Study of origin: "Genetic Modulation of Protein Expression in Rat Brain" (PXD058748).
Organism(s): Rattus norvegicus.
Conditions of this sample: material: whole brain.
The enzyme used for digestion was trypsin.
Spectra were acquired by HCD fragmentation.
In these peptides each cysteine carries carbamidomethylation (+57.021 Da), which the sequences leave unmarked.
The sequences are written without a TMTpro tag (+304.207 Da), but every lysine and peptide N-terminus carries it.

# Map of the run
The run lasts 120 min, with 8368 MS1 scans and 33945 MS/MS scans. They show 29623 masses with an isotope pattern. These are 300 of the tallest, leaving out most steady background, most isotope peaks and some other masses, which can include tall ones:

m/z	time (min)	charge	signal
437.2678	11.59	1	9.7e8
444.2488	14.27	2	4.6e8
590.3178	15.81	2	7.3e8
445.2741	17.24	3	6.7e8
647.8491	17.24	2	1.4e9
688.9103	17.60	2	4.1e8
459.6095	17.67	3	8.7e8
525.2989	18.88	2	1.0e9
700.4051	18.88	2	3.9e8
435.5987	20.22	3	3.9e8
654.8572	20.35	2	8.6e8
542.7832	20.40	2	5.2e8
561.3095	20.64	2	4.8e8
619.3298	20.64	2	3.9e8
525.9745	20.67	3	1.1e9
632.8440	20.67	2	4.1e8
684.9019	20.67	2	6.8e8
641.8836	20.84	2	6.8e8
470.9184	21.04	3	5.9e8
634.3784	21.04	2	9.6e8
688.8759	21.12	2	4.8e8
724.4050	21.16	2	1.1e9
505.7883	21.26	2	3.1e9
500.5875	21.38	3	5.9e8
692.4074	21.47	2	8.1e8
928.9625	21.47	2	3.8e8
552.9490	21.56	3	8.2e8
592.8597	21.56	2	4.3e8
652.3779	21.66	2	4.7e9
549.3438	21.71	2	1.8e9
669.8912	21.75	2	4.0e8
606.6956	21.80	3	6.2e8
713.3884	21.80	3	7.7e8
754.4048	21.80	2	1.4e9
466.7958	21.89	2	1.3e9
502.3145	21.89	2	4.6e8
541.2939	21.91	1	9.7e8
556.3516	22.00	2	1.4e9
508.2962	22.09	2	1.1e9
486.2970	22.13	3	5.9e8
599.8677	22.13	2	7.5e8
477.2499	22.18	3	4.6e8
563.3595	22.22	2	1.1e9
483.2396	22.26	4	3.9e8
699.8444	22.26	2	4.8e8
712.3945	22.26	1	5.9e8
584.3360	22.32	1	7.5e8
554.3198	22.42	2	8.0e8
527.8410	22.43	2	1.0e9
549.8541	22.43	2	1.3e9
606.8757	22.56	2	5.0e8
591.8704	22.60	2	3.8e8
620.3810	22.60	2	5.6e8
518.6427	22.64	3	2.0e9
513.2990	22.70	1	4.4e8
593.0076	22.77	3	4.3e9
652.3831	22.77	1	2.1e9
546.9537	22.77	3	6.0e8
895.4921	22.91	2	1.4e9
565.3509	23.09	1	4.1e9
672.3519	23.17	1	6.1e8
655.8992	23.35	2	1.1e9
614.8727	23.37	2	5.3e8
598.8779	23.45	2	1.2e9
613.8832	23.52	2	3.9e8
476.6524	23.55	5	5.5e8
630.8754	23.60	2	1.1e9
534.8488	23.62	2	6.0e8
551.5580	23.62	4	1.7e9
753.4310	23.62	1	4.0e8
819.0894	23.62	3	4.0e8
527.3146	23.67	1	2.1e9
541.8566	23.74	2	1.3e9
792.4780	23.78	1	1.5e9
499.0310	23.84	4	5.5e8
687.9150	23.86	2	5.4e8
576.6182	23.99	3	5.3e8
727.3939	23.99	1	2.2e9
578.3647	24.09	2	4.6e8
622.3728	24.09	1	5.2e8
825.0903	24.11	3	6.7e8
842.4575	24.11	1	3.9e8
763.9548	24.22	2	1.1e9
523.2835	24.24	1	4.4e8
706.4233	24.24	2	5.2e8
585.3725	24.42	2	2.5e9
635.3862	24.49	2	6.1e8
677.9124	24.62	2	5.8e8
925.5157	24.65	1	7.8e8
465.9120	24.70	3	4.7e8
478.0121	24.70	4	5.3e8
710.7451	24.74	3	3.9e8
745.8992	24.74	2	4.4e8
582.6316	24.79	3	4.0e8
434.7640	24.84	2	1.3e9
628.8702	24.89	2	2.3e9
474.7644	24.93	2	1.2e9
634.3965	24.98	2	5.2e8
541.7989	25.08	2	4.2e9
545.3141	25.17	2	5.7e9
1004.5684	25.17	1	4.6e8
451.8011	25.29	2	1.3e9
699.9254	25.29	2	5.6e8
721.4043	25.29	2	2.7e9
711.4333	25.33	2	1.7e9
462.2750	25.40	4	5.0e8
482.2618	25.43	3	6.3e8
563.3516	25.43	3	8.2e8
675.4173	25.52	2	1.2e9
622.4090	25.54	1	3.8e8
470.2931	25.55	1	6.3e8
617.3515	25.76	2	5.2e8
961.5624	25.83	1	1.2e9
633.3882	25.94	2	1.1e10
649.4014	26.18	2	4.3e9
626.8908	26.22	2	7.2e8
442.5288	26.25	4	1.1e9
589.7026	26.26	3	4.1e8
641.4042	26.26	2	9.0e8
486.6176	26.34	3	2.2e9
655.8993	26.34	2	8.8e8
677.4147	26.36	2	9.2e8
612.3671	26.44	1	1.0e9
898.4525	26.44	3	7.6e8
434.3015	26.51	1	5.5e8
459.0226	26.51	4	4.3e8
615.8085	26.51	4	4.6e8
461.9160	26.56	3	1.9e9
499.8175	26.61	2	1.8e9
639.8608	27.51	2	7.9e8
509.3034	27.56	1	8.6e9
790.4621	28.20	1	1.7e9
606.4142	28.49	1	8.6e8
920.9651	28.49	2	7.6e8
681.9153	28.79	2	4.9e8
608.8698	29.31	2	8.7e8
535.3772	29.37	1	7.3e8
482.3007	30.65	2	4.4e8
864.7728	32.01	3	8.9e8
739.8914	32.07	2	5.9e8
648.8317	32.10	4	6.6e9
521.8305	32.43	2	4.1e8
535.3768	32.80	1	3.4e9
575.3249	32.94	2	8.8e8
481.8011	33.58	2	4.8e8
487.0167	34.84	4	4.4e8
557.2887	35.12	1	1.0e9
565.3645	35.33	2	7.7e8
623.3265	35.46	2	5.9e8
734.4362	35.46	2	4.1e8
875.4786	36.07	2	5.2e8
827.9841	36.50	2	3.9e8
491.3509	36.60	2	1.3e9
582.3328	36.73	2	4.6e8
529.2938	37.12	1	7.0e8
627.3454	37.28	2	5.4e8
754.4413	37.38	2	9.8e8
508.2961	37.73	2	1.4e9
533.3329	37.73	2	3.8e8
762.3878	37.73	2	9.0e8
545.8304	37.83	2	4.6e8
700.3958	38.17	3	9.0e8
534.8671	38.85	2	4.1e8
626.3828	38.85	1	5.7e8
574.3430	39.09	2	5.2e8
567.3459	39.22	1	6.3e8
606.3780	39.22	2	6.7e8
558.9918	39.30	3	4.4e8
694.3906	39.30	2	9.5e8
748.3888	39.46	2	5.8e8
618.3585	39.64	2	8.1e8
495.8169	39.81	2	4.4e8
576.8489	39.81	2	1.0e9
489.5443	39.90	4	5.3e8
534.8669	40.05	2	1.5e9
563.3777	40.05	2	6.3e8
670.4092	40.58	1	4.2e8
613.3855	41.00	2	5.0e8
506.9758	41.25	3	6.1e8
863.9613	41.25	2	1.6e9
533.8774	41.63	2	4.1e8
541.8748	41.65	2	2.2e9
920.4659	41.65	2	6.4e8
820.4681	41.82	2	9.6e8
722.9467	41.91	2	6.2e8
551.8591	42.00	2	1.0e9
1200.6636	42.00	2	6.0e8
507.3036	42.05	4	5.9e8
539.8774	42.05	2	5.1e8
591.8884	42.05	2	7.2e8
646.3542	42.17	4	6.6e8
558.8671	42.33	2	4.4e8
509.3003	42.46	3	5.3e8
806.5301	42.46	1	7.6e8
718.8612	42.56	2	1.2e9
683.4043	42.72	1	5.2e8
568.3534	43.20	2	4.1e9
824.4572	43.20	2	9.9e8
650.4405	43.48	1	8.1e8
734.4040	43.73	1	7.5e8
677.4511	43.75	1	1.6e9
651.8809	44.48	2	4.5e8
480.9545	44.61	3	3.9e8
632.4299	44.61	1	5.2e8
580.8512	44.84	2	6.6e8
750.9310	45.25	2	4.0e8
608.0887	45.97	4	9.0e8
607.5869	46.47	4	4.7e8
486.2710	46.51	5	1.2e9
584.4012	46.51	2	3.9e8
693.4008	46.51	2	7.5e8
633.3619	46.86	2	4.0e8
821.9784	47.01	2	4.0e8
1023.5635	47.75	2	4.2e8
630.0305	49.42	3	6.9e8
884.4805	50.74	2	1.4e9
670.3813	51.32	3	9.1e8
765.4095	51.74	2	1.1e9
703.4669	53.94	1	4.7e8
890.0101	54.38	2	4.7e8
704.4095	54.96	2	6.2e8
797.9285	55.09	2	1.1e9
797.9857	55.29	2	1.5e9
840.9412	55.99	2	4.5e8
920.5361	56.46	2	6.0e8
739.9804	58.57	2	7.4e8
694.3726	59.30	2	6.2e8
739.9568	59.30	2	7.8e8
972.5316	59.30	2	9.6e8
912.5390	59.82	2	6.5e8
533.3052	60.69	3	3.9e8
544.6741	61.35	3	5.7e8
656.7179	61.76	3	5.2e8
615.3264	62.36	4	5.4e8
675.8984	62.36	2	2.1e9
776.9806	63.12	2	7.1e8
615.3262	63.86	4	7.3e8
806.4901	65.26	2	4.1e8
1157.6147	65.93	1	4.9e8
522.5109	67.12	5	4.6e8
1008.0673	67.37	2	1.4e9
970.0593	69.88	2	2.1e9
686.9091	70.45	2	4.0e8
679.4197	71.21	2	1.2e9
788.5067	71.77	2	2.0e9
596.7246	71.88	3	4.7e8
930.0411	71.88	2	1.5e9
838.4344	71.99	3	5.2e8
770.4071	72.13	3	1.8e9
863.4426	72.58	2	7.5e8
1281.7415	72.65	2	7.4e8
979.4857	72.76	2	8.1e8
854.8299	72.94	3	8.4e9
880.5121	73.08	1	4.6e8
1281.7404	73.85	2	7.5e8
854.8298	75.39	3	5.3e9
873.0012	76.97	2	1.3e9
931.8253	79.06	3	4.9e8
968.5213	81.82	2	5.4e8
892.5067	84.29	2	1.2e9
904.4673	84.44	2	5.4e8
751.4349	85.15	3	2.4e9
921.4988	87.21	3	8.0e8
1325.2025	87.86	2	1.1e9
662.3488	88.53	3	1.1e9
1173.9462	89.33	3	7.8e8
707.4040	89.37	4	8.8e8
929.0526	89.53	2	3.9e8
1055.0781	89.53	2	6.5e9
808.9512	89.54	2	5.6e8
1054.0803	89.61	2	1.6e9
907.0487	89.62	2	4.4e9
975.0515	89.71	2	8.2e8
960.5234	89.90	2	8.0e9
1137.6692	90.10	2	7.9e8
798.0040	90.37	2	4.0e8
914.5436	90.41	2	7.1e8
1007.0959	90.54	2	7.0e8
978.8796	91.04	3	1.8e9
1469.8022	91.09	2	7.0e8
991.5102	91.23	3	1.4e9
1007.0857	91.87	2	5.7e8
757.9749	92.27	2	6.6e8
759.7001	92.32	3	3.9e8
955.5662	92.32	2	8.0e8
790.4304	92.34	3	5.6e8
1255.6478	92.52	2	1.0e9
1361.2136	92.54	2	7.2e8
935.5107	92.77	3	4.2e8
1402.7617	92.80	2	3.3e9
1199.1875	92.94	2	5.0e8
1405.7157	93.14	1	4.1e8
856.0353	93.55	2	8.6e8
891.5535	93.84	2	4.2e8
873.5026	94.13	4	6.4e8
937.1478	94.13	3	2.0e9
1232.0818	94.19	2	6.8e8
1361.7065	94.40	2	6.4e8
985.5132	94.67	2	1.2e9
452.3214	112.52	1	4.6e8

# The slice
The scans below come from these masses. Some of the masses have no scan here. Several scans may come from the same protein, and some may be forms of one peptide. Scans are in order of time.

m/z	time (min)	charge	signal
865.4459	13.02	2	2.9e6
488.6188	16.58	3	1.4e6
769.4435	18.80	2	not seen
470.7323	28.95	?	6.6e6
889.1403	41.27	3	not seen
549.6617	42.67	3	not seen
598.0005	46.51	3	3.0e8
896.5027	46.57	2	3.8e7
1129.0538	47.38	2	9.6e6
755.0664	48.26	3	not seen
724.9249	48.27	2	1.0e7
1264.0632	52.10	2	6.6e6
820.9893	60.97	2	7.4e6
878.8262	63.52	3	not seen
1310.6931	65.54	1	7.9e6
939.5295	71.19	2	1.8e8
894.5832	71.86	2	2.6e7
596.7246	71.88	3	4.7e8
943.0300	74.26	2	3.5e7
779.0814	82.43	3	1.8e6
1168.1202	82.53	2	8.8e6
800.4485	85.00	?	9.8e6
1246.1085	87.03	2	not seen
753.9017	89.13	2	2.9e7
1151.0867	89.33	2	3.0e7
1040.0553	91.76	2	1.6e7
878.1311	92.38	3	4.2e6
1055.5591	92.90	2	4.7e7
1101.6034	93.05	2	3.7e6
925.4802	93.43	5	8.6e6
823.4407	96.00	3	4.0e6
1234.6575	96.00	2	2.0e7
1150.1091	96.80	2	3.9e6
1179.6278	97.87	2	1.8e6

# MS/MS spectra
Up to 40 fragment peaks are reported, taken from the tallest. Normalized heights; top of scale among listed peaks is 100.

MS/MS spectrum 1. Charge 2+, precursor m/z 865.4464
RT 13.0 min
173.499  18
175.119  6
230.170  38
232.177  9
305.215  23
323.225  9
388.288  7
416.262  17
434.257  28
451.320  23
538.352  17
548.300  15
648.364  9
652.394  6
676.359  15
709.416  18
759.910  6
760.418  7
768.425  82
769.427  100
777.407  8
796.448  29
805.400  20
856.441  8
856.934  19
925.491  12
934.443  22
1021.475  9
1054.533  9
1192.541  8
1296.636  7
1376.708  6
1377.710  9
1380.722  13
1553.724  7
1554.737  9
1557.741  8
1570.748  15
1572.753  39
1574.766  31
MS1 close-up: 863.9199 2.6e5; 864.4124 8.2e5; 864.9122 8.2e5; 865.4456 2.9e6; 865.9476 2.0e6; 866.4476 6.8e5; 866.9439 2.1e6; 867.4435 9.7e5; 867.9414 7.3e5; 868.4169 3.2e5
Suggested sequence: ENQEESGNSK 99%
Protein: Ermin (Ermn, Q5RJL0)
Peak assignments: 305.22 [intact tag]; 434.26 [b1+]; 451.32 [y1+]; 538.35 [y2+]; 548.30 [b2+]; 648.36 [a3+]; 652.39 [y3+]; 676.36 [b3+]; 709.42 [y4+]; 777.41 [a4+]; 796.45 [y5+]; 805.40 [b4+]; 856.44 [precursor-H2O++]; 856.93 [precursor-NH3++]; 925.49 [y6+]; 934.44 [b5+]; 1021.48 [b6+]; 1054.53 [y7+]; 1192.54 [b8+]; 1296.64 [y9+]

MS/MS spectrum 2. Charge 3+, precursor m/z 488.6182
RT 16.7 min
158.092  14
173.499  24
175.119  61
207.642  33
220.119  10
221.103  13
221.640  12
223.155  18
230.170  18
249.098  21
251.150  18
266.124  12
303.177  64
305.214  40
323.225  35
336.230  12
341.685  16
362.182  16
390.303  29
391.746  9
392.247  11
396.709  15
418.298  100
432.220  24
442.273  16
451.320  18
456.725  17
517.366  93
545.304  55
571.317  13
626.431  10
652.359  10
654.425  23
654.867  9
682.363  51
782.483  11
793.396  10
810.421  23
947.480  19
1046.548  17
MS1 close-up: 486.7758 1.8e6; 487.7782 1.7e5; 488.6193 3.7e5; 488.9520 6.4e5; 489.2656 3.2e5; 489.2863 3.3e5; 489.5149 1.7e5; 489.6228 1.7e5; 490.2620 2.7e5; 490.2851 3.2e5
Suggested sequence: IVHQHLEQR 99%
Protein: Ermin (Ermn, Q5RJL0)
Peak assignments: 158.09 [y1-NH3+]; 175.12 [y1+]; 223.16 [HL-CO internal]; 251.15 [HL internal]; 266.12 [HQ internal]; 303.18 [y2+]; 305.21 [intact tag]; 341.69 [y5++]; 390.30 [a1+]; 391.75 [b4++]; 396.71 [y6-H2O++]; 418.30 [b1+]; 432.22 [y3+]; 517.37 [b2+]; 545.30 [y4+]; 626.43 [a3+]; 654.43 [b3+]; 682.36 [y5+]; 782.48 [b4+]; 793.40 [y6-NH3+]; 810.42 [y6+]; 947.48 [y7+]; 1046.55 [y8+]

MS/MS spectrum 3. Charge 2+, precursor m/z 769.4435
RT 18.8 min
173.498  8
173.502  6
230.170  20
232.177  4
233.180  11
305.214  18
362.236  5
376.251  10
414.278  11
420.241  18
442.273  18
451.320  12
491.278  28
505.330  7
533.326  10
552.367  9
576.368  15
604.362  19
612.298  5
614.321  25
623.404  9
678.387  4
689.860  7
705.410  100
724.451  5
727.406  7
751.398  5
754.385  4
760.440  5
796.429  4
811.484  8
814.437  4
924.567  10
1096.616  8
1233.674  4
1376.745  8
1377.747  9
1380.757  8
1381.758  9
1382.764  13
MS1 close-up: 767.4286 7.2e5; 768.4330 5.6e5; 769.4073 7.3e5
Suggested sequence: HGDLSTATK 99%
Protein: Actin binding LIM protein family, member 3 (Ablim3, A0ABK0M3S5)
Peak assignments: 305.21 [intact tag]; 414.28 [a1+]; 442.27 [b1+]; 451.32 [y1+]; 552.37 [y2+]; 614.32 [b3+]; 623.40 [y3+]; 724.45 [y4+]; 727.41 [b4+]; 760.44 [precursor-H2O++]; 796.43 [b5-H2O+]; 811.48 [y5+]; 814.44 [b5+]; 924.57 [y6+]; 1096.62 [y8+]

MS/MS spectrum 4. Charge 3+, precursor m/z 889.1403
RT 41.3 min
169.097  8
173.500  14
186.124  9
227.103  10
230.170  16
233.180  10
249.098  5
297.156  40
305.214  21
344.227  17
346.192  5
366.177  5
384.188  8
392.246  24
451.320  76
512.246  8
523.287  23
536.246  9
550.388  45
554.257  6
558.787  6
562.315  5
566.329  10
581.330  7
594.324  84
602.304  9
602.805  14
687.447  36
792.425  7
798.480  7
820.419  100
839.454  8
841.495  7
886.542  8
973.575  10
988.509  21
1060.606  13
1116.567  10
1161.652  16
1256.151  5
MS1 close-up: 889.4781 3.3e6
Suggested sequence: SMAPEPAQSSTITSSAQHVK 99%
Protein: Similar to CG31653-PA, isoform CRA_a (Bltp3b, A6IFS5)
Peak assignments: 169.10 [AP internal]; 227.10 [PE internal]; 297.16 [PAQ internal]; 305.21 [intact tag]; 344.23 [y3++]; 384.19 [PAQS internal]; 392.25 [b1+]; 451.32 [y1+]; 523.29 [b2+]; 550.39 [y2+]; 566.33 [a3+]; 581.33 [y8++]; 594.32 [b3+]; 687.45 [y3+]; 792.43 [a5+]; 798.48 [y4-NH3+]; 820.42 [b5+]; 839.45 [y13++]; 886.54 [y5+]; 973.58 [y6+]; 988.51 [b7+]; 1060.61 [y7+]; 1116.57 [b8+]; 1161.65 [y8+]

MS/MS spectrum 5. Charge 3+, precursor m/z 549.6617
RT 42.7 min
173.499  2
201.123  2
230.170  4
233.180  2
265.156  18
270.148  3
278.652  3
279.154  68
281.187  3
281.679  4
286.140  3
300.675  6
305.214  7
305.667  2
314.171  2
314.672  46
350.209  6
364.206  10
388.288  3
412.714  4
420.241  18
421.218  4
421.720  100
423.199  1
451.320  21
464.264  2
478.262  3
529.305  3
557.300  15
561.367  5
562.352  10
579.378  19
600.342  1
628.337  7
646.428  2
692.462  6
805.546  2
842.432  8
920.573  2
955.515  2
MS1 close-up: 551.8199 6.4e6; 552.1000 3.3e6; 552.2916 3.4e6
Suggested sequence: DHAVDLIQK 99%
Protein: Complement C4 (C4, P08649)
Peak assignments: 270.15 [b2-H2O++]; 279.15 [b2++]; 281.68 [y2-NH3++]; 286.14 [AVD internal]; 305.21 [intact tag]; 305.67 [b3-H2O++]; 314.67 [b3++]; 364.21 [b4++]; 412.71 [b5-H2O++]; 420.24 [b1+]; 421.72 [b5++]; 423.20 [HAVD internal]; 451.32 [y1+]; 478.26 [b6++]; 529.31 [a2+]; 557.30 [b2+]; 561.37 [y2-H2O+]; 562.35 [y2-NH3+]; 579.38 [y2+]; 600.34 [a3+]; 628.34 [b3+]; 692.46 [y3+]; 805.55 [y4+]; 842.43 [b5+]; 920.57 [y5+]; 955.52 [b6+]

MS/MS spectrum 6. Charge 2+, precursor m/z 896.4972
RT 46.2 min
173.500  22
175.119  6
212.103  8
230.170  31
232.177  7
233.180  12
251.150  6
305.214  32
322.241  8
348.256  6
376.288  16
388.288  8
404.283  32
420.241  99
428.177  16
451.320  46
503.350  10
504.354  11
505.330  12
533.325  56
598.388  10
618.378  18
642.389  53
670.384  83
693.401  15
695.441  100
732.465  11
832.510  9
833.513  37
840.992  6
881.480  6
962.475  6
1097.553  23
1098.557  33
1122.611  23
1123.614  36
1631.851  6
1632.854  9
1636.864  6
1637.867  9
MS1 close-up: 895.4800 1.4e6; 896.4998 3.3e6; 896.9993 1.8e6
Suggested sequence: DLHPNTDPFK 99%
Protein: Cadherin-13 (Cdh13, F1M7X3)
Peak assignments: 212.10 [PN internal]; 251.15 [LH internal]; 305.21 [intact tag]; 420.24 [b1+]; 428.18 [PNTD internal]; 451.32 [y1+]; 505.33 [a2+]; 533.33 [b2+]; 598.39 [y2+]; 642.39 [a3+]; 670.38 [b3+]; 695.44 [y3+]; 881.48 [b5+]; 1097.55 [b7+]; 1122.61 [y7+]

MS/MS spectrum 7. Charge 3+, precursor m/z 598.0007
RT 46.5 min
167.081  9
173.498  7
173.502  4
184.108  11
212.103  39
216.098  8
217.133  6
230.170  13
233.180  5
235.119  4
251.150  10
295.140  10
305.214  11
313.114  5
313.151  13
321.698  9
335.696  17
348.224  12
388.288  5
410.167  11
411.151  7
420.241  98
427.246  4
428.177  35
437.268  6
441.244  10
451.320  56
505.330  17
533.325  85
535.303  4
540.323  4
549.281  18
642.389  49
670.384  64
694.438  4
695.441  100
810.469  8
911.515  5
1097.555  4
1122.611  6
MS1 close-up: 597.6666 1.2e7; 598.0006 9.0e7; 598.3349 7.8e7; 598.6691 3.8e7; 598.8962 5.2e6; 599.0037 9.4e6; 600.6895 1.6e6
Same neutral mass as scan 6, at another charge and at about the same time. Shared peaks include scan 6's b1+, b2+, b3+, b7+, y1+, y3+ and y7+.
Suggested sequence: DLHPNTDPFK 99%
Protein: Cadherin-13 (Cdh13, F1M7X3)
Peak assignments: 184.11 [PN-CO internal]; 212.10 [PN internal]; 216.10 [NT internal]; 235.12 [HP internal]; 251.15 [LH internal]; 295.14 [PNT-H2O internal]; 305.21 [intact tag]; 313.15 [PNT internal]; 335.70 [b3++]; 348.22 [y3++]; 420.24 [b1+]; 428.18 [PNTD internal]; 441.24 [b5++]; 451.32 [y1+]; 505.33 [a2+]; 533.33 [b2+]; 549.28 [b7++]; 642.39 [a3+]; 670.38 [b3+]; 695.44 [y3+]; 810.47 [y4+]; 911.52 [y5+]; 1097.56 [b7+]; 1122.61 [y7+]

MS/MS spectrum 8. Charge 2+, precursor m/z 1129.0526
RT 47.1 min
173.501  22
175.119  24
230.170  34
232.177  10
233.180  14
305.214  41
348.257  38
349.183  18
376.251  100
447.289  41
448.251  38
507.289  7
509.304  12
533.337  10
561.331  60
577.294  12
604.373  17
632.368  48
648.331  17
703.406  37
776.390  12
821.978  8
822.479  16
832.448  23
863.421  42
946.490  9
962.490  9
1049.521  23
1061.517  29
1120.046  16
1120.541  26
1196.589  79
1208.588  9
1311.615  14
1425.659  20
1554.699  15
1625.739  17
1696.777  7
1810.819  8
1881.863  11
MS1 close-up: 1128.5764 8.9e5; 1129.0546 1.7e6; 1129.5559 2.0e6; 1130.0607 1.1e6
Suggested sequence: AANAAENDFSVSQAEVSSR 99%
Protein: ATP-binding cassette sub-family F member 1 (Abcf1, Q6MG08)
Peak assignments: 175.12 [y1+]; 305.21 [intact tag]; 348.26 [a1+]; 349.18 [y3+]; 376.25 [b1+]; 447.29 [b2+]; 448.25 [y4+]; 533.34 [a3+]; 561.33 [b3+]; 577.29 [y5+]; 604.37 [a4+]; 632.37 [b4+]; 648.33 [y6+]; 703.41 [b5+]; 776.39 [y7+]; 832.45 [b6+]; 863.42 [y8+]; 946.49 [b7+]; 962.49 [y9+]; 1049.52 [y10+]; 1061.52 [b8+]; 1120.05 [precursor-H2O++]; 1120.54 [precursor-NH3++]; 1196.59 [y11+]; 1208.59 [b9+]; 1311.62 [y12+]; 1425.66 [y13+]; 1554.70 [y14+]; 1625.74 [y15+]; 1696.78 [y16+]; 1810.82 [y17+]; 1881.86 [y18+]

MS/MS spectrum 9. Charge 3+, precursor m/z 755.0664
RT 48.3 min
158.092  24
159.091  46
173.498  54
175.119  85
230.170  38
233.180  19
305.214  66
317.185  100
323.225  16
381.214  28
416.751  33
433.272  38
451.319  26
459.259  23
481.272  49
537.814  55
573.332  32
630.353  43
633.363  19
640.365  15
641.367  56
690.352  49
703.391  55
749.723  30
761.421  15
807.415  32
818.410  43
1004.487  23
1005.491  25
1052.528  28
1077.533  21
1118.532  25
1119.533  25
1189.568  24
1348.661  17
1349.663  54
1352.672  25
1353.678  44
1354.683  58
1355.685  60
Suggested sequence: RGDQVTLANWQNNSSLR 99%
Protein: Translation initiation factor eIF2B subunit delta (Eif2b4, Q63186)
Peak assignments: 158.09 [y1-NH3+]; 159.09 [imm(W)]; 175.12 [y1+]; 305.21 [intact tag]; 317.19 [b3++]; 381.21 [b4++]; 481.27 [b6++]; 537.81 [b7++]; 573.33 [b8++]; 630.35 [b9++]; 633.36 [b3+]; 690.35 [y6+]; 761.42 [b4+]; 818.41 [y7+]; 1004.49 [y8+]; 1005.49 [y8+ M+1]; 1118.53 [y9+]; 1119.53 [y9+ M+1]; 1189.57 [y10+]

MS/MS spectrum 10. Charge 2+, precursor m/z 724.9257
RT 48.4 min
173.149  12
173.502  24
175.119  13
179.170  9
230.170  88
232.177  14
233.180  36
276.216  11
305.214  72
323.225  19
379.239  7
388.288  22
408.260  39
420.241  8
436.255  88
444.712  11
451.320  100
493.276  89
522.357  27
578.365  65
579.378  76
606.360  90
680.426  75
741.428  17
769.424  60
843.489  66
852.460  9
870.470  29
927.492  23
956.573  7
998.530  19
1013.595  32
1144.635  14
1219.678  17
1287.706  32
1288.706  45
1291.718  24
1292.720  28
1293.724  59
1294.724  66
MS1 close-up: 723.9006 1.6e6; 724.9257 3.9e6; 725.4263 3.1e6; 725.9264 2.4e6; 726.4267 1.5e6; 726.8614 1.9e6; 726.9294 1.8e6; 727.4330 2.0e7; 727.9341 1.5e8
Suggested sequence: MGIYTGAK 99%
Protein: ATP-dependent 6-phosphofructokinase, platelet type (Pfkp, P47860)
Peak assignments: 305.21 [intact tag]; 408.26 [a1+]; 436.26 [b1+]; 451.32 [y1+]; 493.28 [b2+]; 522.36 [y2+]; 578.37 [a3+]; 579.38 [y3+]; 606.36 [b3+]; 680.43 [y4+]; 741.43 [a4+]; 769.42 [b4+]; 843.49 [y5+]; 852.46 [b5-H2O+]; 870.47 [b5+]; 927.49 [b6+]; 956.57 [y6+]; 998.53 [b7+]; 1013.60 [y7+]

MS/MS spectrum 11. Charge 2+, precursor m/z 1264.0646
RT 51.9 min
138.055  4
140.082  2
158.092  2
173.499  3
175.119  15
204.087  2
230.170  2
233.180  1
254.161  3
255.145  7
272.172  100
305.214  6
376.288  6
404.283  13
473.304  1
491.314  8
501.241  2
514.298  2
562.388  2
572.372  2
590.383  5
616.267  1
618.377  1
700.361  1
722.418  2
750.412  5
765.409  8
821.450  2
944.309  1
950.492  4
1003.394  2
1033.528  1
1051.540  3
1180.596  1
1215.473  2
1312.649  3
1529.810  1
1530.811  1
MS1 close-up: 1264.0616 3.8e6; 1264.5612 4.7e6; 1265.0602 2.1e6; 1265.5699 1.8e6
Suggested sequence: VSVCAETFNPDEEEDNDPR 99%
Protein: cAMP-dependent protein kinase type II-alpha regulatory subunit (Prkar2a, P12368)
Peak assignments: 158.09 [y1-NH3+]; 175.12 [y1+]; 254.16 [y2-H2O+]; 255.15 [y2-NH3+]; 272.17 [y2+]; 305.21 [intact tag]; 376.29 [a1+]; 404.28 [b1+]; 473.30 [b2-H2O+]; 491.31 [b2+]; 501.24 [y4+]; 562.39 [a3+]; 572.37 [b3-H2O+]; 590.38 [b3+]; 616.27 [y5+]; 722.42 [a4+]; 750.41 [b4+]; 821.45 [b5+]; 950.49 [b6+]; 1003.39 [y8+]; 1033.53 [b7-H2O+]; 1051.54 [b7+]; 1180.60 [b8-H2O+]; 1215.47 [y10+]; 1312.65 [b9+]

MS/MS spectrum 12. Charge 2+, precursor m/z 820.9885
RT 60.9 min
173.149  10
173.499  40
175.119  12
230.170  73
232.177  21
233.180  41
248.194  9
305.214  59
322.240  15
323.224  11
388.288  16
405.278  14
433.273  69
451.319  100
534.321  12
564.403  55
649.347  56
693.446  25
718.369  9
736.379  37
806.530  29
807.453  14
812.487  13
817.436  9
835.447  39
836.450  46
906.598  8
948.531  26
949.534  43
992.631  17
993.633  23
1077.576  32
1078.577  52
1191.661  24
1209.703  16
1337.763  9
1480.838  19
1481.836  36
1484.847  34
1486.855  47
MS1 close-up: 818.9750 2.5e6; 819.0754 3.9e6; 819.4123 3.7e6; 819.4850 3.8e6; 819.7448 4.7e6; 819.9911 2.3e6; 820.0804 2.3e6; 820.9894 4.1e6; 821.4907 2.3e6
Suggested sequence: QTDSVLELK 99%
Protein: Conserved oligomeric Golgi complex subunit 3 (Cog3, A0ABK0LEZ8)
Peak assignments: 305.21 [intact tag]; 405.28 [a1+]; 433.27 [b1+]; 451.32 [y1+]; 534.32 [b2+]; 564.40 [y2+]; 649.35 [b3+]; 693.45 [y3+]; 718.37 [b4-H2O+]; 736.38 [b4+]; 806.53 [y4+]; 807.45 [a5+]; 817.44 [b5-H2O+]; 835.45 [b5+]; 948.53 [b6+]; 992.63 [y6+]; 1077.58 [b7+]

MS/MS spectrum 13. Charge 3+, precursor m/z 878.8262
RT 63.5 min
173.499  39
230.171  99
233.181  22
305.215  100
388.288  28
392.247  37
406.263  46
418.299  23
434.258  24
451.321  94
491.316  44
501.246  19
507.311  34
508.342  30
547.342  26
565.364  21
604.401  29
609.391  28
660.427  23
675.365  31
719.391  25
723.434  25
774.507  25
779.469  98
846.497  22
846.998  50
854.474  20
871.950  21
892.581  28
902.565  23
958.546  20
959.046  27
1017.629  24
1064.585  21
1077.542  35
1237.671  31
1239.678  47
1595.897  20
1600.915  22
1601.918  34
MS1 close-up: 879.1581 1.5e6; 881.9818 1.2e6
Suggested sequence: TTPDGSVDSRPLPDVALTGK 90%
Protein: Protocadherin 7, isoform CRA_b (Pcdh7, Q68HB5)
Peak assignments: 305.22 [intact tag]; 406.26 [b1+]; 451.32 [y1+]; 491.32 [y2-NH3+]; 507.31 [b2+]; 508.34 [y2+]; 609.39 [y3+]; 719.39 [b4+]; 779.47 [y12++]; 871.95 [b14++]; 892.58 [y6+]; 958.55 [y16++]; 959.05 [y16++ M+1]; 1064.59 [y18++]; 1077.54 [b8+]

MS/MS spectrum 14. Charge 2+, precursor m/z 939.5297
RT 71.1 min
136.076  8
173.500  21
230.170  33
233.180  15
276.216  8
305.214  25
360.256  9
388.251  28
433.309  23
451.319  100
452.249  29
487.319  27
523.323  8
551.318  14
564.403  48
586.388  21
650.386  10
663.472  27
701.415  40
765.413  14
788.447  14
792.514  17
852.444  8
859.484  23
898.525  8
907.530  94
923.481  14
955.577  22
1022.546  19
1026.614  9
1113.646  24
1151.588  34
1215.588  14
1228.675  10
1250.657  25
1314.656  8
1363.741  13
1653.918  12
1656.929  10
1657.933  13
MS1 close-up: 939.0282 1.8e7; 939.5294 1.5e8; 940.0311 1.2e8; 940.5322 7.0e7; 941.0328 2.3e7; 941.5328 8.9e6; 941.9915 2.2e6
Suggested sequence: M[+15.9949]VVDSAYEVIK 99%
Protein: L-lactate dehydrogenase B chain (Ldhb, P42123)
Peak assignments: 136.08 [imm(Y)]; 305.21 [intact tag]; 433.31 [y1-H2O+]; 451.32 [y1+]; 452.25 [b1+]; 487.32 [b2-CH4SO+]; 523.32 [a2+]; 551.32 [b2+]; 564.40 [y2+]; 586.39 [b3-CH4SO+]; 650.39 [b3+]; 663.47 [y3+]; 701.42 [b4-CH4SO+]; 765.41 [b4+]; 788.45 [b5-CH4SO+]; 792.51 [y4+]; 852.44 [b5+]; 859.48 [b6-CH4SO+]; 907.53 [precursor-CH4SO++]; 923.48 [b6+]; 955.58 [y5+]; 1022.55 [b7-CH4SO+]; 1026.61 [y6+]; 1113.65 [y7+]; 1151.59 [b8-CH4SO+]; 1215.59 [b8+]; 1228.68 [y8+]; 1250.66 [b9-CH4SO+]; 1314.66 [b9+]; 1363.74 [b10-CH4SO+]

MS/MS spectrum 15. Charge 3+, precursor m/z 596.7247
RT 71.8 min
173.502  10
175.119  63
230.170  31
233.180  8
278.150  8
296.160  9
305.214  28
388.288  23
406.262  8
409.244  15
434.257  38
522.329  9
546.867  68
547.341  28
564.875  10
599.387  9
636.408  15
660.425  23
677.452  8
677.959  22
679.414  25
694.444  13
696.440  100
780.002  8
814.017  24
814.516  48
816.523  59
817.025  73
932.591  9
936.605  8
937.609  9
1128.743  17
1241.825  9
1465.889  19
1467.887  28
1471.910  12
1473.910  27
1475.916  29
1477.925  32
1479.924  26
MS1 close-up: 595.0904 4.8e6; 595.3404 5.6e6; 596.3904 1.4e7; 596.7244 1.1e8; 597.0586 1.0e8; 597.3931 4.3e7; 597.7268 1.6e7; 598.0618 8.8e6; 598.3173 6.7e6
Suggested sequence: ELIKPPTILR 99%
Protein: AP-3 complex subunit mu-1 (Ap3m1, P53676) (or a close relative)
Peak assignments: 175.12 [y1+]; 278.15 [PPT-H2O internal]; 296.16 [PPT internal]; 305.21 [intact tag]; 406.26 [a1+]; 409.24 [PPTI internal]; 434.26 [b1+]; 522.33 [PPTIL internal]; 546.87 [b4++]; 547.34 [b2+]; 564.88 [y7++]; 599.39 [y5+]; 660.43 [b3+]; 677.96 [y9++]; 679.41 [y6-NH3+]; 694.44 [b7++]; 696.44 [y6+]; 1128.74 [y7+]; 1241.83 [y8+]

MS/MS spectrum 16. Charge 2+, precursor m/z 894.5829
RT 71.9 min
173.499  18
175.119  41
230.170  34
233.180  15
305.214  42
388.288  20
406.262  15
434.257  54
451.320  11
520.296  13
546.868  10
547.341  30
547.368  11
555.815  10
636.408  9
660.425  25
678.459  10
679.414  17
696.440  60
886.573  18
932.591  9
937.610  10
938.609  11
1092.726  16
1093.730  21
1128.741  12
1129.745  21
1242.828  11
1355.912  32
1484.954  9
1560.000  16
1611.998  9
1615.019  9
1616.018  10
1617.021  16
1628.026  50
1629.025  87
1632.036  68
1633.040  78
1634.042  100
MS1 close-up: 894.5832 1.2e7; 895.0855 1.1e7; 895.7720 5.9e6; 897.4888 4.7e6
Same neutral mass as scan 15, in a different charge state and at about the same time. Shared peaks include that scan's b1+, b2+, b3+, y1+, y6+ and y7+.
Suggested sequence: ELIKPPTILR 99%
Protein: AP-3 complex subunit mu-1 (Ap3m1, P53676) (or a close relative)
Peak assignments: 175.12 [y1+]; 305.21 [intact tag]; 406.26 [a1+]; 434.26 [b1+]; 547.34 [b2+]; 660.43 [b3+]; 679.41 [y6-NH3+]; 696.44 [y6+]; 1092.73 [b4+]; 1093.73 [b4+ M+1]; 1128.74 [y7+]

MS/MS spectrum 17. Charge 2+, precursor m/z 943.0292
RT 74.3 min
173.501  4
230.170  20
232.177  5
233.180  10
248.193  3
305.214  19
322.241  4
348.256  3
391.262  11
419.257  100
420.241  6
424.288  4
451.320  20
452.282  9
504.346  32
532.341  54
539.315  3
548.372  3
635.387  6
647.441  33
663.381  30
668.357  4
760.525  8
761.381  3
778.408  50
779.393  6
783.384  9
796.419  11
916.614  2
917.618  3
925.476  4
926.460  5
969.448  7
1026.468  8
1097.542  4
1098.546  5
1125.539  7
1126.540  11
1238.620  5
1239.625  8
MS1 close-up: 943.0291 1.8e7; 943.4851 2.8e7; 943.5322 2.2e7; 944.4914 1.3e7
Suggested sequence: FSEDADGVLPVK 99%
Protein: Rab3 GTPase-activating protein non-catalytic subunit (Rab3gap2, Q5U1Z0)
Peak assignments: 305.21 [intact tag]; 424.29 [a1+]; 451.32 [y1+]; 452.28 [b1+]; 539.32 [b2+]; 647.44 [y3+]; 668.36 [b3+]; 760.53 [y4+]; 783.38 [b4+]; 916.61 [y6+]; 969.45 [b6+]; 1026.47 [b7+]; 1097.54 [a8+]; 1125.54 [b8+]; 1238.62 [b9+]

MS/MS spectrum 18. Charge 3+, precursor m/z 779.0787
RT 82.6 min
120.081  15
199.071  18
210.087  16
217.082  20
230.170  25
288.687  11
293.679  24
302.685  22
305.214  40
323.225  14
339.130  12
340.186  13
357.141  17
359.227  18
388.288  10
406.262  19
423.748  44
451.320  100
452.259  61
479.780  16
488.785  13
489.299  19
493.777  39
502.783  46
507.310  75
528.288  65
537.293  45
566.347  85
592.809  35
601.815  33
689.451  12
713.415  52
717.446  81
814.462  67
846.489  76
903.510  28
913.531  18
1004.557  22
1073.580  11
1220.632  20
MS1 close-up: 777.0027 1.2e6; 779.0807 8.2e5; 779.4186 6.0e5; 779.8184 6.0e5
Suggested sequence: TTPLEGTSEMAVTFDK 99%
Protein: Complement C1q tumor necrosis factor-related protein 4 (C1qtnf4, A6HN85)
Peak assignments: 120.08 [imm(F)]; 199.07 [SE-H2O internal]; 217.08 [SE internal]; 305.21 [intact tag]; 340.19 [PLE internal]; 406.26 [b1+]; 451.32 [y1+]; 489.30 [b2-H2O+]; 507.31 [b2+]; 566.35 [y2+]; 689.45 [a4+]; 713.42 [y3+]; 717.45 [b4+]; 814.46 [y4+]; 846.49 [b5+]; 903.51 [b6+]; 913.53 [y5+]; 1004.56 [b7+]; 1073.58 [b8-H2O+]; 1220.63 [b9+]

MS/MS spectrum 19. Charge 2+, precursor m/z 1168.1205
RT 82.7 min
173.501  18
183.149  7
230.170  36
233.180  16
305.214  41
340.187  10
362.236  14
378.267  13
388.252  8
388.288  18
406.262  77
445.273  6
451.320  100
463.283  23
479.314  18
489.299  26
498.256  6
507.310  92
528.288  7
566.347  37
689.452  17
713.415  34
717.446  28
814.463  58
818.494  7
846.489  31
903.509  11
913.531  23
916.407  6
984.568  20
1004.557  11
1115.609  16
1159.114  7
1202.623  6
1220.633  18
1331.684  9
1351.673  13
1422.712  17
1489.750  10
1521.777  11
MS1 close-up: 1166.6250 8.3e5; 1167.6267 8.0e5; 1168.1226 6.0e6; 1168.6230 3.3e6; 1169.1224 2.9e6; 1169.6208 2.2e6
Same neutral mass as scan 18, at another charge and at about the same time. The peaks in common include scan 18's b6+, b7+, b9+, y1+, y2+, y3+, y4+ and y5+.
Suggested sequence: TTPLEGTSEMAVTFDK 99%
Protein: Complement C1q tumor necrosis factor-related protein 4 (C1qtnf4, A6HN85)
Peak assignments: 305.21 [intact tag]; 340.19 [PLE internal]; 378.27 [a1+]; 406.26 [b1+]; 451.32 [y1+]; 479.31 [a2+]; 489.30 [b2-H2O+]; 498.26 [PLEGT internal]; 507.31 [b2+]; 566.35 [y2+]; 689.45 [a4+]; 713.42 [y3+]; 717.45 [b4+]; 814.46 [y4+]; 818.49 [a5+]; 846.49 [b5+]; 903.51 [b6+]; 913.53 [y5+]; 984.57 [y6+]; 1004.56 [b7+]; 1115.61 [y7+]; 1159.11 [precursor-H2O++]; 1202.62 [b9-H2O+]; 1220.63 [b9+]; 1331.68 [y9+]; 1351.67 [b10+]; 1422.71 [b11+]; 1489.75 [y11+]; 1521.78 [b12+]

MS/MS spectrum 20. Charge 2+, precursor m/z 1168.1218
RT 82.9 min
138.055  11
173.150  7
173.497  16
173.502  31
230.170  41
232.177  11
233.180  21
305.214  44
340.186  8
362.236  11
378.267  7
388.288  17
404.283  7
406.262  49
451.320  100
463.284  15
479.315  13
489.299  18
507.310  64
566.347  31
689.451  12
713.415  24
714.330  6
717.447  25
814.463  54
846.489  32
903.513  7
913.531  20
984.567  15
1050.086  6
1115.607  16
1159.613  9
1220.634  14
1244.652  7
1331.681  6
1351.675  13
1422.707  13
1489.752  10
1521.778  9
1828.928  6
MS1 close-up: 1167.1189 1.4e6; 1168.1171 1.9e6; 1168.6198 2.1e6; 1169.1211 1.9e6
The same precursor as scan 19 and at about the same time. Shared peaks include scan 19's y2+, y3+, y4+, y5+, y6+, y7+, y9+ and y11+.
Suggested sequence: TTPLEGTSEMAVTFDK 99%
Protein: Complement C1q tumor necrosis factor-related protein 4 (C1qtnf4, A6HN85)
Peak assignments: 305.21 [intact tag]; 340.19 [PLE internal]; 378.27 [a1+]; 406.26 [b1+]; 451.32 [y1+]; 479.32 [a2+]; 489.30 [b2-H2O+]; 507.31 [b2+]; 566.35 [y2+]; 689.45 [a4+]; 713.42 [y3+]; 717.45 [b4+]; 814.46 [y4+]; 846.49 [b5+]; 903.51 [b6+]; 913.53 [y5+]; 984.57 [y6+]; 1115.61 [y7+]; 1159.61 [precursor-NH3++]; 1220.63 [b9+]; 1244.65 [y8+]; 1331.68 [y9+]; 1351.68 [b10+]; 1422.71 [b11+]; 1489.75 [y11+]; 1521.78 [b12+]; 1828.93 [y14+]

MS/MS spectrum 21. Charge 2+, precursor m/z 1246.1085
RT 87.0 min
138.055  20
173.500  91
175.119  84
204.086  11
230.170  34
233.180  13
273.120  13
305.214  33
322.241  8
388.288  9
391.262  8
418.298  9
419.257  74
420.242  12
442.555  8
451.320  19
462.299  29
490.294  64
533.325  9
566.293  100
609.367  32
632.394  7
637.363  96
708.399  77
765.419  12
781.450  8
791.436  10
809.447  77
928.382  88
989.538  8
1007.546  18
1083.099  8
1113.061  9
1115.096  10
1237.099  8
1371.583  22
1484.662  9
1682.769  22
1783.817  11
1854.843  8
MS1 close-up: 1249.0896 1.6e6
Suggested sequence: NAFATPTISLQDSCDYLDR 99%
Protein: SPT6 homolog, histone chaperone and transcription elongation factor (Supt6h, F1LR36)
Peak assignments: 175.12 [y1+]; 273.12 [y2-NH3+]; 305.21 [intact tag]; 391.26 [a1+]; 419.26 [b1+]; 462.30 [a2+]; 490.29 [b2+]; 566.29 [y4+]; 609.37 [a3+]; 637.36 [b3+]; 708.40 [b4+]; 781.45 [a5+]; 791.44 [b5-H2O+]; 809.45 [b5+]; 928.38 [y7+]; 989.54 [b7-H2O+]; 1007.55 [b7+]; 1237.10 [precursor-H2O++]; 1371.58 [y11+]; 1484.66 [y12+]; 1682.77 [y14+]; 1783.82 [y15+]; 1854.84 [y16+]

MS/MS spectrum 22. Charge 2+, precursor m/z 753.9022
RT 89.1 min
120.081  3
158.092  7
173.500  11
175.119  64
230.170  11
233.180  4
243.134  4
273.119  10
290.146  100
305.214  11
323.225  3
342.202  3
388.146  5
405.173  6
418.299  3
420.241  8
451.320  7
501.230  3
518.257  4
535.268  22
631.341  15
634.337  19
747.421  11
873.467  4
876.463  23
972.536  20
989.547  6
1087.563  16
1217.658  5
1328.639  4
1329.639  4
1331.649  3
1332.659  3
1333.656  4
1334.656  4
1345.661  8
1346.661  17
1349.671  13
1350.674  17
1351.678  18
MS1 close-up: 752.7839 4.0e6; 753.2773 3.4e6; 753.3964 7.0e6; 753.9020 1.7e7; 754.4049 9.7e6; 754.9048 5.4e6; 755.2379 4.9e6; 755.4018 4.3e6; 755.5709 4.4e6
Suggested sequence: DDVLEILDDR 99%
Protein: Epidermal growth factor receptor kinase substrate 8 (Eps8, F1M3L7)
Peak assignments: 158.09 [y1-NH3+]; 175.12 [y1+]; 243.13 [LE internal]; 273.12 [y2-NH3+]; 290.15 [y2+]; 305.21 [intact tag]; 342.20 [VLE internal]; 388.15 [y3-NH3+]; 405.17 [y3+]; 420.24 [b1+]; 501.23 [y4-NH3+]; 518.26 [y4+]; 535.27 [b2+]; 631.34 [y5+]; 634.34 [b3+]; 747.42 [b4+]; 873.47 [y7+]; 876.46 [b5+]; 972.54 [y8+]; 989.55 [b6+]; 1087.56 [y9+]; 1217.66 [b8+]

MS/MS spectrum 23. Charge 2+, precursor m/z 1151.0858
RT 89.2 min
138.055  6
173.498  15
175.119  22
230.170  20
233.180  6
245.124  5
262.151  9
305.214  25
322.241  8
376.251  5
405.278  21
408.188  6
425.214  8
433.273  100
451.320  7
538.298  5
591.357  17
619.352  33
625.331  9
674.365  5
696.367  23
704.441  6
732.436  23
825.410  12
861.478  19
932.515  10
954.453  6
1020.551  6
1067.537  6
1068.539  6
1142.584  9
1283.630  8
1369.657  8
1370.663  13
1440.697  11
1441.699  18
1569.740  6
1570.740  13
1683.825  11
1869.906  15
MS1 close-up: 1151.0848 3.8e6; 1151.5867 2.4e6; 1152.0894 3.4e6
Suggested sequence: QWLEASSQLEEASIYSR 99%
Protein: Phosphatidylserine lipase ABHD16A (Abhd16a, Q6MG55)
Peak assignments: 175.12 [y1+]; 245.12 [y2-NH3+]; 262.15 [y2+]; 305.21 [intact tag]; 405.28 [a1+]; 408.19 [y3-NH3+]; 425.21 [y3+]; 433.27 [b1+]; 538.30 [y4+]; 591.36 [a2+]; 619.35 [b2+]; 625.33 [y5+]; 696.37 [y6+]; 704.44 [a3+]; 732.44 [b3+]; 825.41 [y7+]; 861.48 [b4+]; 932.52 [b5+]; 954.45 [y8+]; 1067.54 [y9+]; 1068.54 [y9+ M+1]; 1142.58 [precursor-NH3++]; 1369.66 [y12+]; 1370.66 [y12+ M+1]; 1440.70 [y13+]; 1441.70 [y13+ M+1]; 1569.74 [y14+]

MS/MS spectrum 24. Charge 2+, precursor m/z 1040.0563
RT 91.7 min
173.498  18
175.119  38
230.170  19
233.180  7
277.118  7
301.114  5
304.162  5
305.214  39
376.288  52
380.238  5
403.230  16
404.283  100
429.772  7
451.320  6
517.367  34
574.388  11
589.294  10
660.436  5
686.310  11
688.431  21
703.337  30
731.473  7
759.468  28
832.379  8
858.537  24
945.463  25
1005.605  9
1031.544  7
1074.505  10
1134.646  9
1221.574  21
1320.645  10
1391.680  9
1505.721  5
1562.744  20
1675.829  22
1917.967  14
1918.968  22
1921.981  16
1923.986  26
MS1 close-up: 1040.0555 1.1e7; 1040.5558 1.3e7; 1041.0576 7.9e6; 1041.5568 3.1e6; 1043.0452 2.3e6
Suggested sequence: VLGNAVFELENGEVER 99%
Protein: E3 ubiquitin-protein ligase Praja-2 (Pja2, Q63364)
Peak assignments: 175.12 [y1+]; 277.12 [FE internal]; 301.11 [ENG internal]; 304.16 [y2+]; 305.21 [intact tag]; 376.29 [a1+]; 403.23 [y3+]; 404.28 [b1+]; 517.37 [b2+]; 574.39 [b3+]; 589.29 [y5+]; 660.44 [a4+]; 686.31 [y6-NH3+]; 688.43 [b4+]; 703.34 [y6+]; 731.47 [a5+]; 759.47 [b5+]; 832.38 [y7+]; 858.54 [b6+]; 945.46 [y8+]; 1005.61 [b7+]; 1031.54 [precursor-NH3++]; 1074.51 [y9+]; 1134.65 [b8+]; 1221.57 [y10+]; 1320.65 [y11+]; 1391.68 [y12+]; 1505.72 [y13+]; 1562.74 [y14+]; 1675.83 [y15+]

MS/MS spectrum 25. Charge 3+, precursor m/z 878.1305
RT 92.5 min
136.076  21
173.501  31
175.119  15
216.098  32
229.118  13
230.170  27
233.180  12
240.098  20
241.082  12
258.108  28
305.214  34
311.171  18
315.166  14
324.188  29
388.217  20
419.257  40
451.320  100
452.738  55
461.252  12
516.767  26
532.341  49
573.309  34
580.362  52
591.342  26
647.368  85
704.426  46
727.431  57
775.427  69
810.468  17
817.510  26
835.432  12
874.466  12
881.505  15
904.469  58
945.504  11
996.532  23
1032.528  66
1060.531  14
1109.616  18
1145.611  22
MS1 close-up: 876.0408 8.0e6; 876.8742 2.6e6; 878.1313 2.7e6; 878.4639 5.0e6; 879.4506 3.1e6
Suggested sequence: NLDQEQLSQVLDAM[+15.9949]FEK 99%
Protein: cAMP-dependent protein kinase type II-alpha regulatory subunit (Prkar2a, P12368)
Peak assignments: 216.10 [SQ internal]; 229.12 [LD internal]; 240.10 [QE-H2O internal]; 258.11 [QE internal]; 305.21 [intact tag]; 315.17 [SQV internal]; 419.26 [b1+]; 451.32 [y1+]; 532.34 [b2+]; 580.36 [y2+]; 647.37 [b3+]; 727.43 [y3+]; 775.43 [b4+]; 810.47 [y4-CH4SO+]; 874.47 [y4+]; 881.51 [y5-CH4SO+]; 904.47 [b5+]; 945.50 [y5+]; 996.53 [y6-CH4SO+]; 1032.53 [b6+]; 1060.53 [y6+]; 1109.62 [y7-CH4SO+]; 1145.61 [b7+]

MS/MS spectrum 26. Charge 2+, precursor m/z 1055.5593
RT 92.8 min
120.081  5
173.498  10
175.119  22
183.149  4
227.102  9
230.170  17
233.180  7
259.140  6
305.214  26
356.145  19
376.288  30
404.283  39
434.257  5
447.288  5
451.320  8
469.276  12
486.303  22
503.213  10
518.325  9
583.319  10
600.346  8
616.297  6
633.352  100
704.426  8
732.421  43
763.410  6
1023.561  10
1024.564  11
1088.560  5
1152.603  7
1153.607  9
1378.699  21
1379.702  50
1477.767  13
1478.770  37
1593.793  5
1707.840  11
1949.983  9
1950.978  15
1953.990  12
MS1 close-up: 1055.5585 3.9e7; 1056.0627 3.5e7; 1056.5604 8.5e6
Suggested sequence: VNDVPEEFLYNPLTR 99%
Protein: SEC24 homolog B, COPII coat complex component (Sec24b, A0ABK0LR69)
Peak assignments: 120.08 [imm(F)]; 175.12 [y1+]; 227.10 [PE internal]; 259.14 [y2-NH3+]; 305.21 [intact tag]; 356.15 [PEE internal]; 376.29 [a1+]; 404.28 [b1+]; 469.28 [y4-NH3+]; 486.30 [y4+]; 503.21 [PEEF internal]; 518.33 [b2+]; 583.32 [y5-NH3+]; 600.35 [y5+]; 616.30 [PEEFL internal]; 633.35 [b3+]; 704.43 [a4+]; 732.42 [b4+]; 763.41 [y6+]; 1023.56 [y8+]; 1024.56 [y8+ M+1]; 1152.60 [y9+]; 1153.61 [y9+ M+1]; 1378.70 [y11+]; 1477.77 [y12+]

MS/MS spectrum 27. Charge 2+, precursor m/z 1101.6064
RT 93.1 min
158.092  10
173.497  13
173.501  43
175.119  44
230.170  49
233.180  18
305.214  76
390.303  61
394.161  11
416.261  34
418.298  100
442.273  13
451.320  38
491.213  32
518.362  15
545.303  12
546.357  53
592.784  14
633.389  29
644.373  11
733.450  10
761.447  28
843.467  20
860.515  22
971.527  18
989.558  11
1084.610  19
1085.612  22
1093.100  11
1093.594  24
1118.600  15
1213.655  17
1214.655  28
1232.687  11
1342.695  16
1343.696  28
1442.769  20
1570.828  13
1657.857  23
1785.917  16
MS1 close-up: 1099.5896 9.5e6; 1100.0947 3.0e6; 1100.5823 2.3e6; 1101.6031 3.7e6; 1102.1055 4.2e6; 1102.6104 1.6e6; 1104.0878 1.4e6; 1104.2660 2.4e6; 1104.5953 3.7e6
Suggested sequence: LQSQVEELQAQVEQLR 99%
Protein: Similar to paraneoplastic antigen (Predicted) (Cdr2l, A6HKM0)
Peak assignments: 158.09 [y1-NH3+]; 175.12 [y1+]; 305.21 [intact tag]; 390.30 [a1+]; 416.26 [y3+]; 418.30 [b1+]; 518.36 [a2+]; 545.30 [y4+]; 546.36 [b2+]; 633.39 [b3+]; 644.37 [y5+]; 733.45 [a4+]; 761.45 [b4+]; 843.47 [y7+]; 860.52 [b5+]; 971.53 [y8+]; 989.56 [b6+]; 1084.61 [y9+]; 1085.61 [y9+ M+1]; 1093.10 [precursor-NH3++]; 1093.59 [precursor-NH3++ M+1]; 1118.60 [b7+]; 1213.66 [y10+]; 1214.66 [b8-NH3+]; 1342.70 [y11+]

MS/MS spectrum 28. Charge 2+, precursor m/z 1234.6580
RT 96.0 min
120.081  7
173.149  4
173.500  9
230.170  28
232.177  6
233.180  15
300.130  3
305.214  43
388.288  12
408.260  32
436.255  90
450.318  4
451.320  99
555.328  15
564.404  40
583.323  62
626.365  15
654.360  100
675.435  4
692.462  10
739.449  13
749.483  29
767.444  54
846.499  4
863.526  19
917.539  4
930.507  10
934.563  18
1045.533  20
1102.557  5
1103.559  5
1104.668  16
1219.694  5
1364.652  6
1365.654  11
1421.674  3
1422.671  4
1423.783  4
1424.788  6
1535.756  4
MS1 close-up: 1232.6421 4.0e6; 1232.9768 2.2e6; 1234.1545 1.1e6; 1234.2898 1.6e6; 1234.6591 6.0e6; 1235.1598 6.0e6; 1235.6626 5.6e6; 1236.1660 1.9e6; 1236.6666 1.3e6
Suggested sequence: MFAIYDGFDGLANGQIK 99%
Protein: ATP-dependent 6-phosphofructokinase, platelet type (Pfkp, P47860)
Peak assignments: 120.08 [imm(F)]; 300.13 [NGQ internal]; 305.21 [intact tag]; 408.26 [a1+]; 436.26 [b1+]; 451.32 [y1+]; 555.33 [a2+]; 564.40 [y2+]; 583.32 [b2+]; 626.37 [a3+]; 654.36 [b3+]; 675.44 [y3-NH3+]; 692.46 [y3+]; 739.45 [a4+]; 749.48 [y4+]; 767.44 [b4+]; 846.50 [y5-NH3+]; 863.53 [y5+]; 917.54 [y6-NH3+]; 930.51 [b5+]; 934.56 [y6+]; 1045.53 [b6+]; 1102.56 [b7+]; 1103.56 [b7+ M+1]; 1104.67 [y8+]; 1219.69 [y9+]; 1364.65 [b9+]; 1421.67 [b10+]; 1422.67 [b10+ M+1]; 1423.78 [y11+]; 1424.79 [y11+ M+1]

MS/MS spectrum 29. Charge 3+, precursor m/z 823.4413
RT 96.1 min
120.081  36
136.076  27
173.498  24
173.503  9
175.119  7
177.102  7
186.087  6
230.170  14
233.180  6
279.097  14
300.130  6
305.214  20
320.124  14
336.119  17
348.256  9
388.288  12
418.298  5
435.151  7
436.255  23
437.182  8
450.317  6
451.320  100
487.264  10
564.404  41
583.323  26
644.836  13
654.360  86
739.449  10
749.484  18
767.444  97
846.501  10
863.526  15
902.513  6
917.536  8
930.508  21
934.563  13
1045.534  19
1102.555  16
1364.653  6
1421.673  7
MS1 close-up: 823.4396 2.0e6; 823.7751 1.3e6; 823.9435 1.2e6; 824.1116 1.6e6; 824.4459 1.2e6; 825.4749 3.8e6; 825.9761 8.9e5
Same neutral mass as scan 28, in a different charge state and at about the same time. The peaks in common include that scan's b7+, b9+, b10+, y1+, y2+, y4+, y5+ and y6+.
Suggested sequence: MFAIYDGFDGLANGQIK 99%
Protein: ATP-dependent 6-phosphofructokinase, platelet type (Pfkp, P47860)
Peak assignments: 120.08 [imm(F)]; 136.08 [imm(Y)]; 186.09 [AN internal]; 279.10 [YD internal]; 300.13 [NGQ internal]; 305.21 [intact tag]; 320.12 [DGF internal]; 336.12 [YDG internal]; 435.15 [DGFD internal]; 436.26 [b1+]; 451.32 [y1+]; 564.40 [y2+]; 583.32 [b2+]; 654.36 [b3+]; 739.45 [a4+]; 749.48 [y4+]; 767.44 [b4+]; 846.50 [y5-NH3+]; 863.53 [y5+]; 902.51 [a5+]; 917.54 [y6-NH3+]; 930.51 [b5+]; 934.56 [y6+]; 1045.53 [b6+]; 1102.56 [b7+]; 1364.65 [b9+]; 1421.67 [b10+]

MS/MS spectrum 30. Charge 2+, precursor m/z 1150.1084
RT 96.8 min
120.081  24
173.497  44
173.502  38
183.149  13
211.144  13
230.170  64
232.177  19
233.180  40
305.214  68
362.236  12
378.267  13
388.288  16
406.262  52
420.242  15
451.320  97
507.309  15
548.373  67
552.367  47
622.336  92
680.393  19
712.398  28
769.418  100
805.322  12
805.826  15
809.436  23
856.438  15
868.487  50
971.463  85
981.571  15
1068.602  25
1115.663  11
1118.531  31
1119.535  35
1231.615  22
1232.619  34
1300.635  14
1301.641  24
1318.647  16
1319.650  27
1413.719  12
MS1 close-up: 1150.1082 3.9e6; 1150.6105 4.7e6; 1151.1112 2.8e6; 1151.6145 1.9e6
Suggested sequence: TTDFSDFLSIVGCTK 99%
Protein: Cysteine and histidine-rich domain-containing protein 1 (Chordc1, D4A4T9)
Peak assignments: 120.08 [imm(F)]; 305.21 [intact tag]; 378.27 [a1+]; 406.26 [b1+]; 451.32 [y1+]; 507.31 [b2+]; 552.37 [y2+]; 622.34 [b3+]; 712.40 [y3+]; 856.44 [b5+]; 868.49 [y5+]; 971.46 [b6+]; 981.57 [y6+]; 1068.60 [y7+]; 1118.53 [b7+]; 1119.54 [b7+ M+1]; 1231.62 [b8+]; 1232.62 [b8+ M+1]; 1300.64 [b9-H2O+]; 1318.65 [b9+]; 1413.72 [b10-H2O+]

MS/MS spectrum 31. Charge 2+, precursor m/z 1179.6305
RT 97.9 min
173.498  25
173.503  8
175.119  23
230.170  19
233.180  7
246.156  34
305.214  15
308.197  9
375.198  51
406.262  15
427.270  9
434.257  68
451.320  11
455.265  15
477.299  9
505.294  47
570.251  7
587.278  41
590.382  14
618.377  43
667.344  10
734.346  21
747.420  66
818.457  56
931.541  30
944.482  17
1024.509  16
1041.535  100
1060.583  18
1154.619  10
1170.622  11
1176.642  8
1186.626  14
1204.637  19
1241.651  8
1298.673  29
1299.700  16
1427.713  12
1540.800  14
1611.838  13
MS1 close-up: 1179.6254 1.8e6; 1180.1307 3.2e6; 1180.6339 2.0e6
Suggested sequence: EALEALEGSLPPLFPDEAR 99%
Protein: Seizure 6-like protein (Sez6l, D4AD89)
Peak assignments: 175.12 [y1+]; 246.16 [y2+]; 305.21 [intact tag]; 308.20 [LPP internal]; 375.20 [y3+]; 406.26 [a1+]; 434.26 [b1+]; 455.27 [PPLF internal]; 477.30 [a2+]; 505.29 [b2+]; 570.25 [y5-NH3+]; 587.28 [y5+]; 590.38 [a3+]; 618.38 [b3+]; 667.34 [PPLFPD internal]; 734.35 [y6+]; 747.42 [b4+]; 818.46 [b5+]; 931.54 [b6+]; 944.48 [y8+]; 1024.51 [y9-NH3+]; 1041.54 [y9+]; 1060.58 [b7+]; 1154.62 [y10+]; 1170.62 [precursor-H2O++]; 1176.64 [a9+]; 1186.63 [b9-H2O+]; 1204.64 [b9+]; 1241.65 [y11+]; 1298.67 [y12+]; 1299.70 [b10-H2O+]; 1427.71 [y13+]; 1540.80 [y14+]; 1611.84 [y15+]

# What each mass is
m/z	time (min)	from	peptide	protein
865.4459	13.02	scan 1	ENQEESGNSK	Ermn
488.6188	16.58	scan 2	IVHQHLEQR	Ermn
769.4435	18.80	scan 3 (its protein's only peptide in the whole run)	HGDLSTATK	Ablim3 (rests on one peptide)
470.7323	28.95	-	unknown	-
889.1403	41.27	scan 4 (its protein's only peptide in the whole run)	SMAPEPAQSSTITSSAQHVK	Bltp3b (rests on one peptide)
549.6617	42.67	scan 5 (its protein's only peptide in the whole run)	DHAVDLIQK	C4 (rests on one peptide)
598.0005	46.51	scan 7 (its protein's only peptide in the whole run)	DLHPNTDPFK	Cdh13 (rests on one peptide)
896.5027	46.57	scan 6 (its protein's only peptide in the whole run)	DLHPNTDPFK	Cdh13 (rests on one peptide)
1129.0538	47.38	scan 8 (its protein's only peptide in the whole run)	AANAAENDFSVSQAEVSSR	Abcf1 (rests on one peptide)
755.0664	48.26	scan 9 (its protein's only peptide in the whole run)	RGDQVTLANWQNNSSLR	Eif2b4 (rests on one peptide)
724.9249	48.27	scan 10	MGIYTGAK	Pfkp
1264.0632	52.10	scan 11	VSVCAETFNPDEEEDNDPR	Prkar2a
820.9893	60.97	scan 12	QTDSVLELK	Cog3
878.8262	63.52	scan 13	TTPDGSVDSRPLPDVALTGK	Pcdh7
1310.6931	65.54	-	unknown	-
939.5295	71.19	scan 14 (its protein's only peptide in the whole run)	M[+15.9949]VVDSAYEVIK	Ldhb (rests on one peptide)
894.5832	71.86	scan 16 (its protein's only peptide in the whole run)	ELIKPPTILR	Ap3m1 (or a close relative) (rests on one peptide)
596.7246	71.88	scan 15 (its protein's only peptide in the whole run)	ELIKPPTILR	Ap3m1 (or a close relative) (rests on one peptide)
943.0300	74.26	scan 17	FSEDADGVLPVK	Rab3gap2
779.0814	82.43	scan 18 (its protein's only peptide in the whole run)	TTPLEGTSEMAVTFDK	C1qtnf4 (rests on one peptide)
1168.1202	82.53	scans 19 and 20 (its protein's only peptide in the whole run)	TTPLEGTSEMAVTFDK	C1qtnf4 (rests on one peptide)
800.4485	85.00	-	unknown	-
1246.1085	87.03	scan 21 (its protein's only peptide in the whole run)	NAFATPTISLQDSCDYLDR	Supt6h (rests on one peptide)
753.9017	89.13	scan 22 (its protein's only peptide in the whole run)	DDVLEILDDR	Eps8 (rests on one peptide)
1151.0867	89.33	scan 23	QWLEASSQLEEASIYSR	Abhd16a
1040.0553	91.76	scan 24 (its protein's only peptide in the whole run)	VLGNAVFELENGEVER	Pja2 (rests on one peptide)
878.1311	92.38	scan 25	NLDQEQLSQVLDAM[+15.9949]FEK	Prkar2a
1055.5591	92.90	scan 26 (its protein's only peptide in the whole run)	VNDVPEEFLYNPLTR	Sec24b (rests on one peptide)
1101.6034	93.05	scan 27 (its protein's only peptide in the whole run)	LQSQVEELQAQVEQLR	Cdr2l (rests on one peptide)
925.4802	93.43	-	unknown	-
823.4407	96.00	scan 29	MFAIYDGFDGLANGQIK	Pfkp
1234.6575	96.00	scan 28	MFAIYDGFDGLANGQIK	Pfkp
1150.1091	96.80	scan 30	TTDFSDFLSIVGCTK	Chordc1
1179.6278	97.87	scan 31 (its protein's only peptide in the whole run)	EALEALEGSLPPLFPDEAR	Sez6l (rests on one peptide)

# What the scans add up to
- Scans 1 and 2: 2 peptides of Ermin (Ermn, Q5RJL0). These scans cover residues 55-64 and 133-141 of its 282 residues.
- Scans 10, 28 and 29: 2 peptides of ATP-dependent 6-phosphofructokinase, platelet type (Pfkp, P47860). These scans cover residues 49-56 and 443-459 of its 788 residues.
- Scans 11 and 25: 2 peptides of cAMP-dependent protein kinase type II-alpha regulatory subunit (Prkar2a, P12368). These scans cover residues 96-114 and 139-155 of its 401 residues.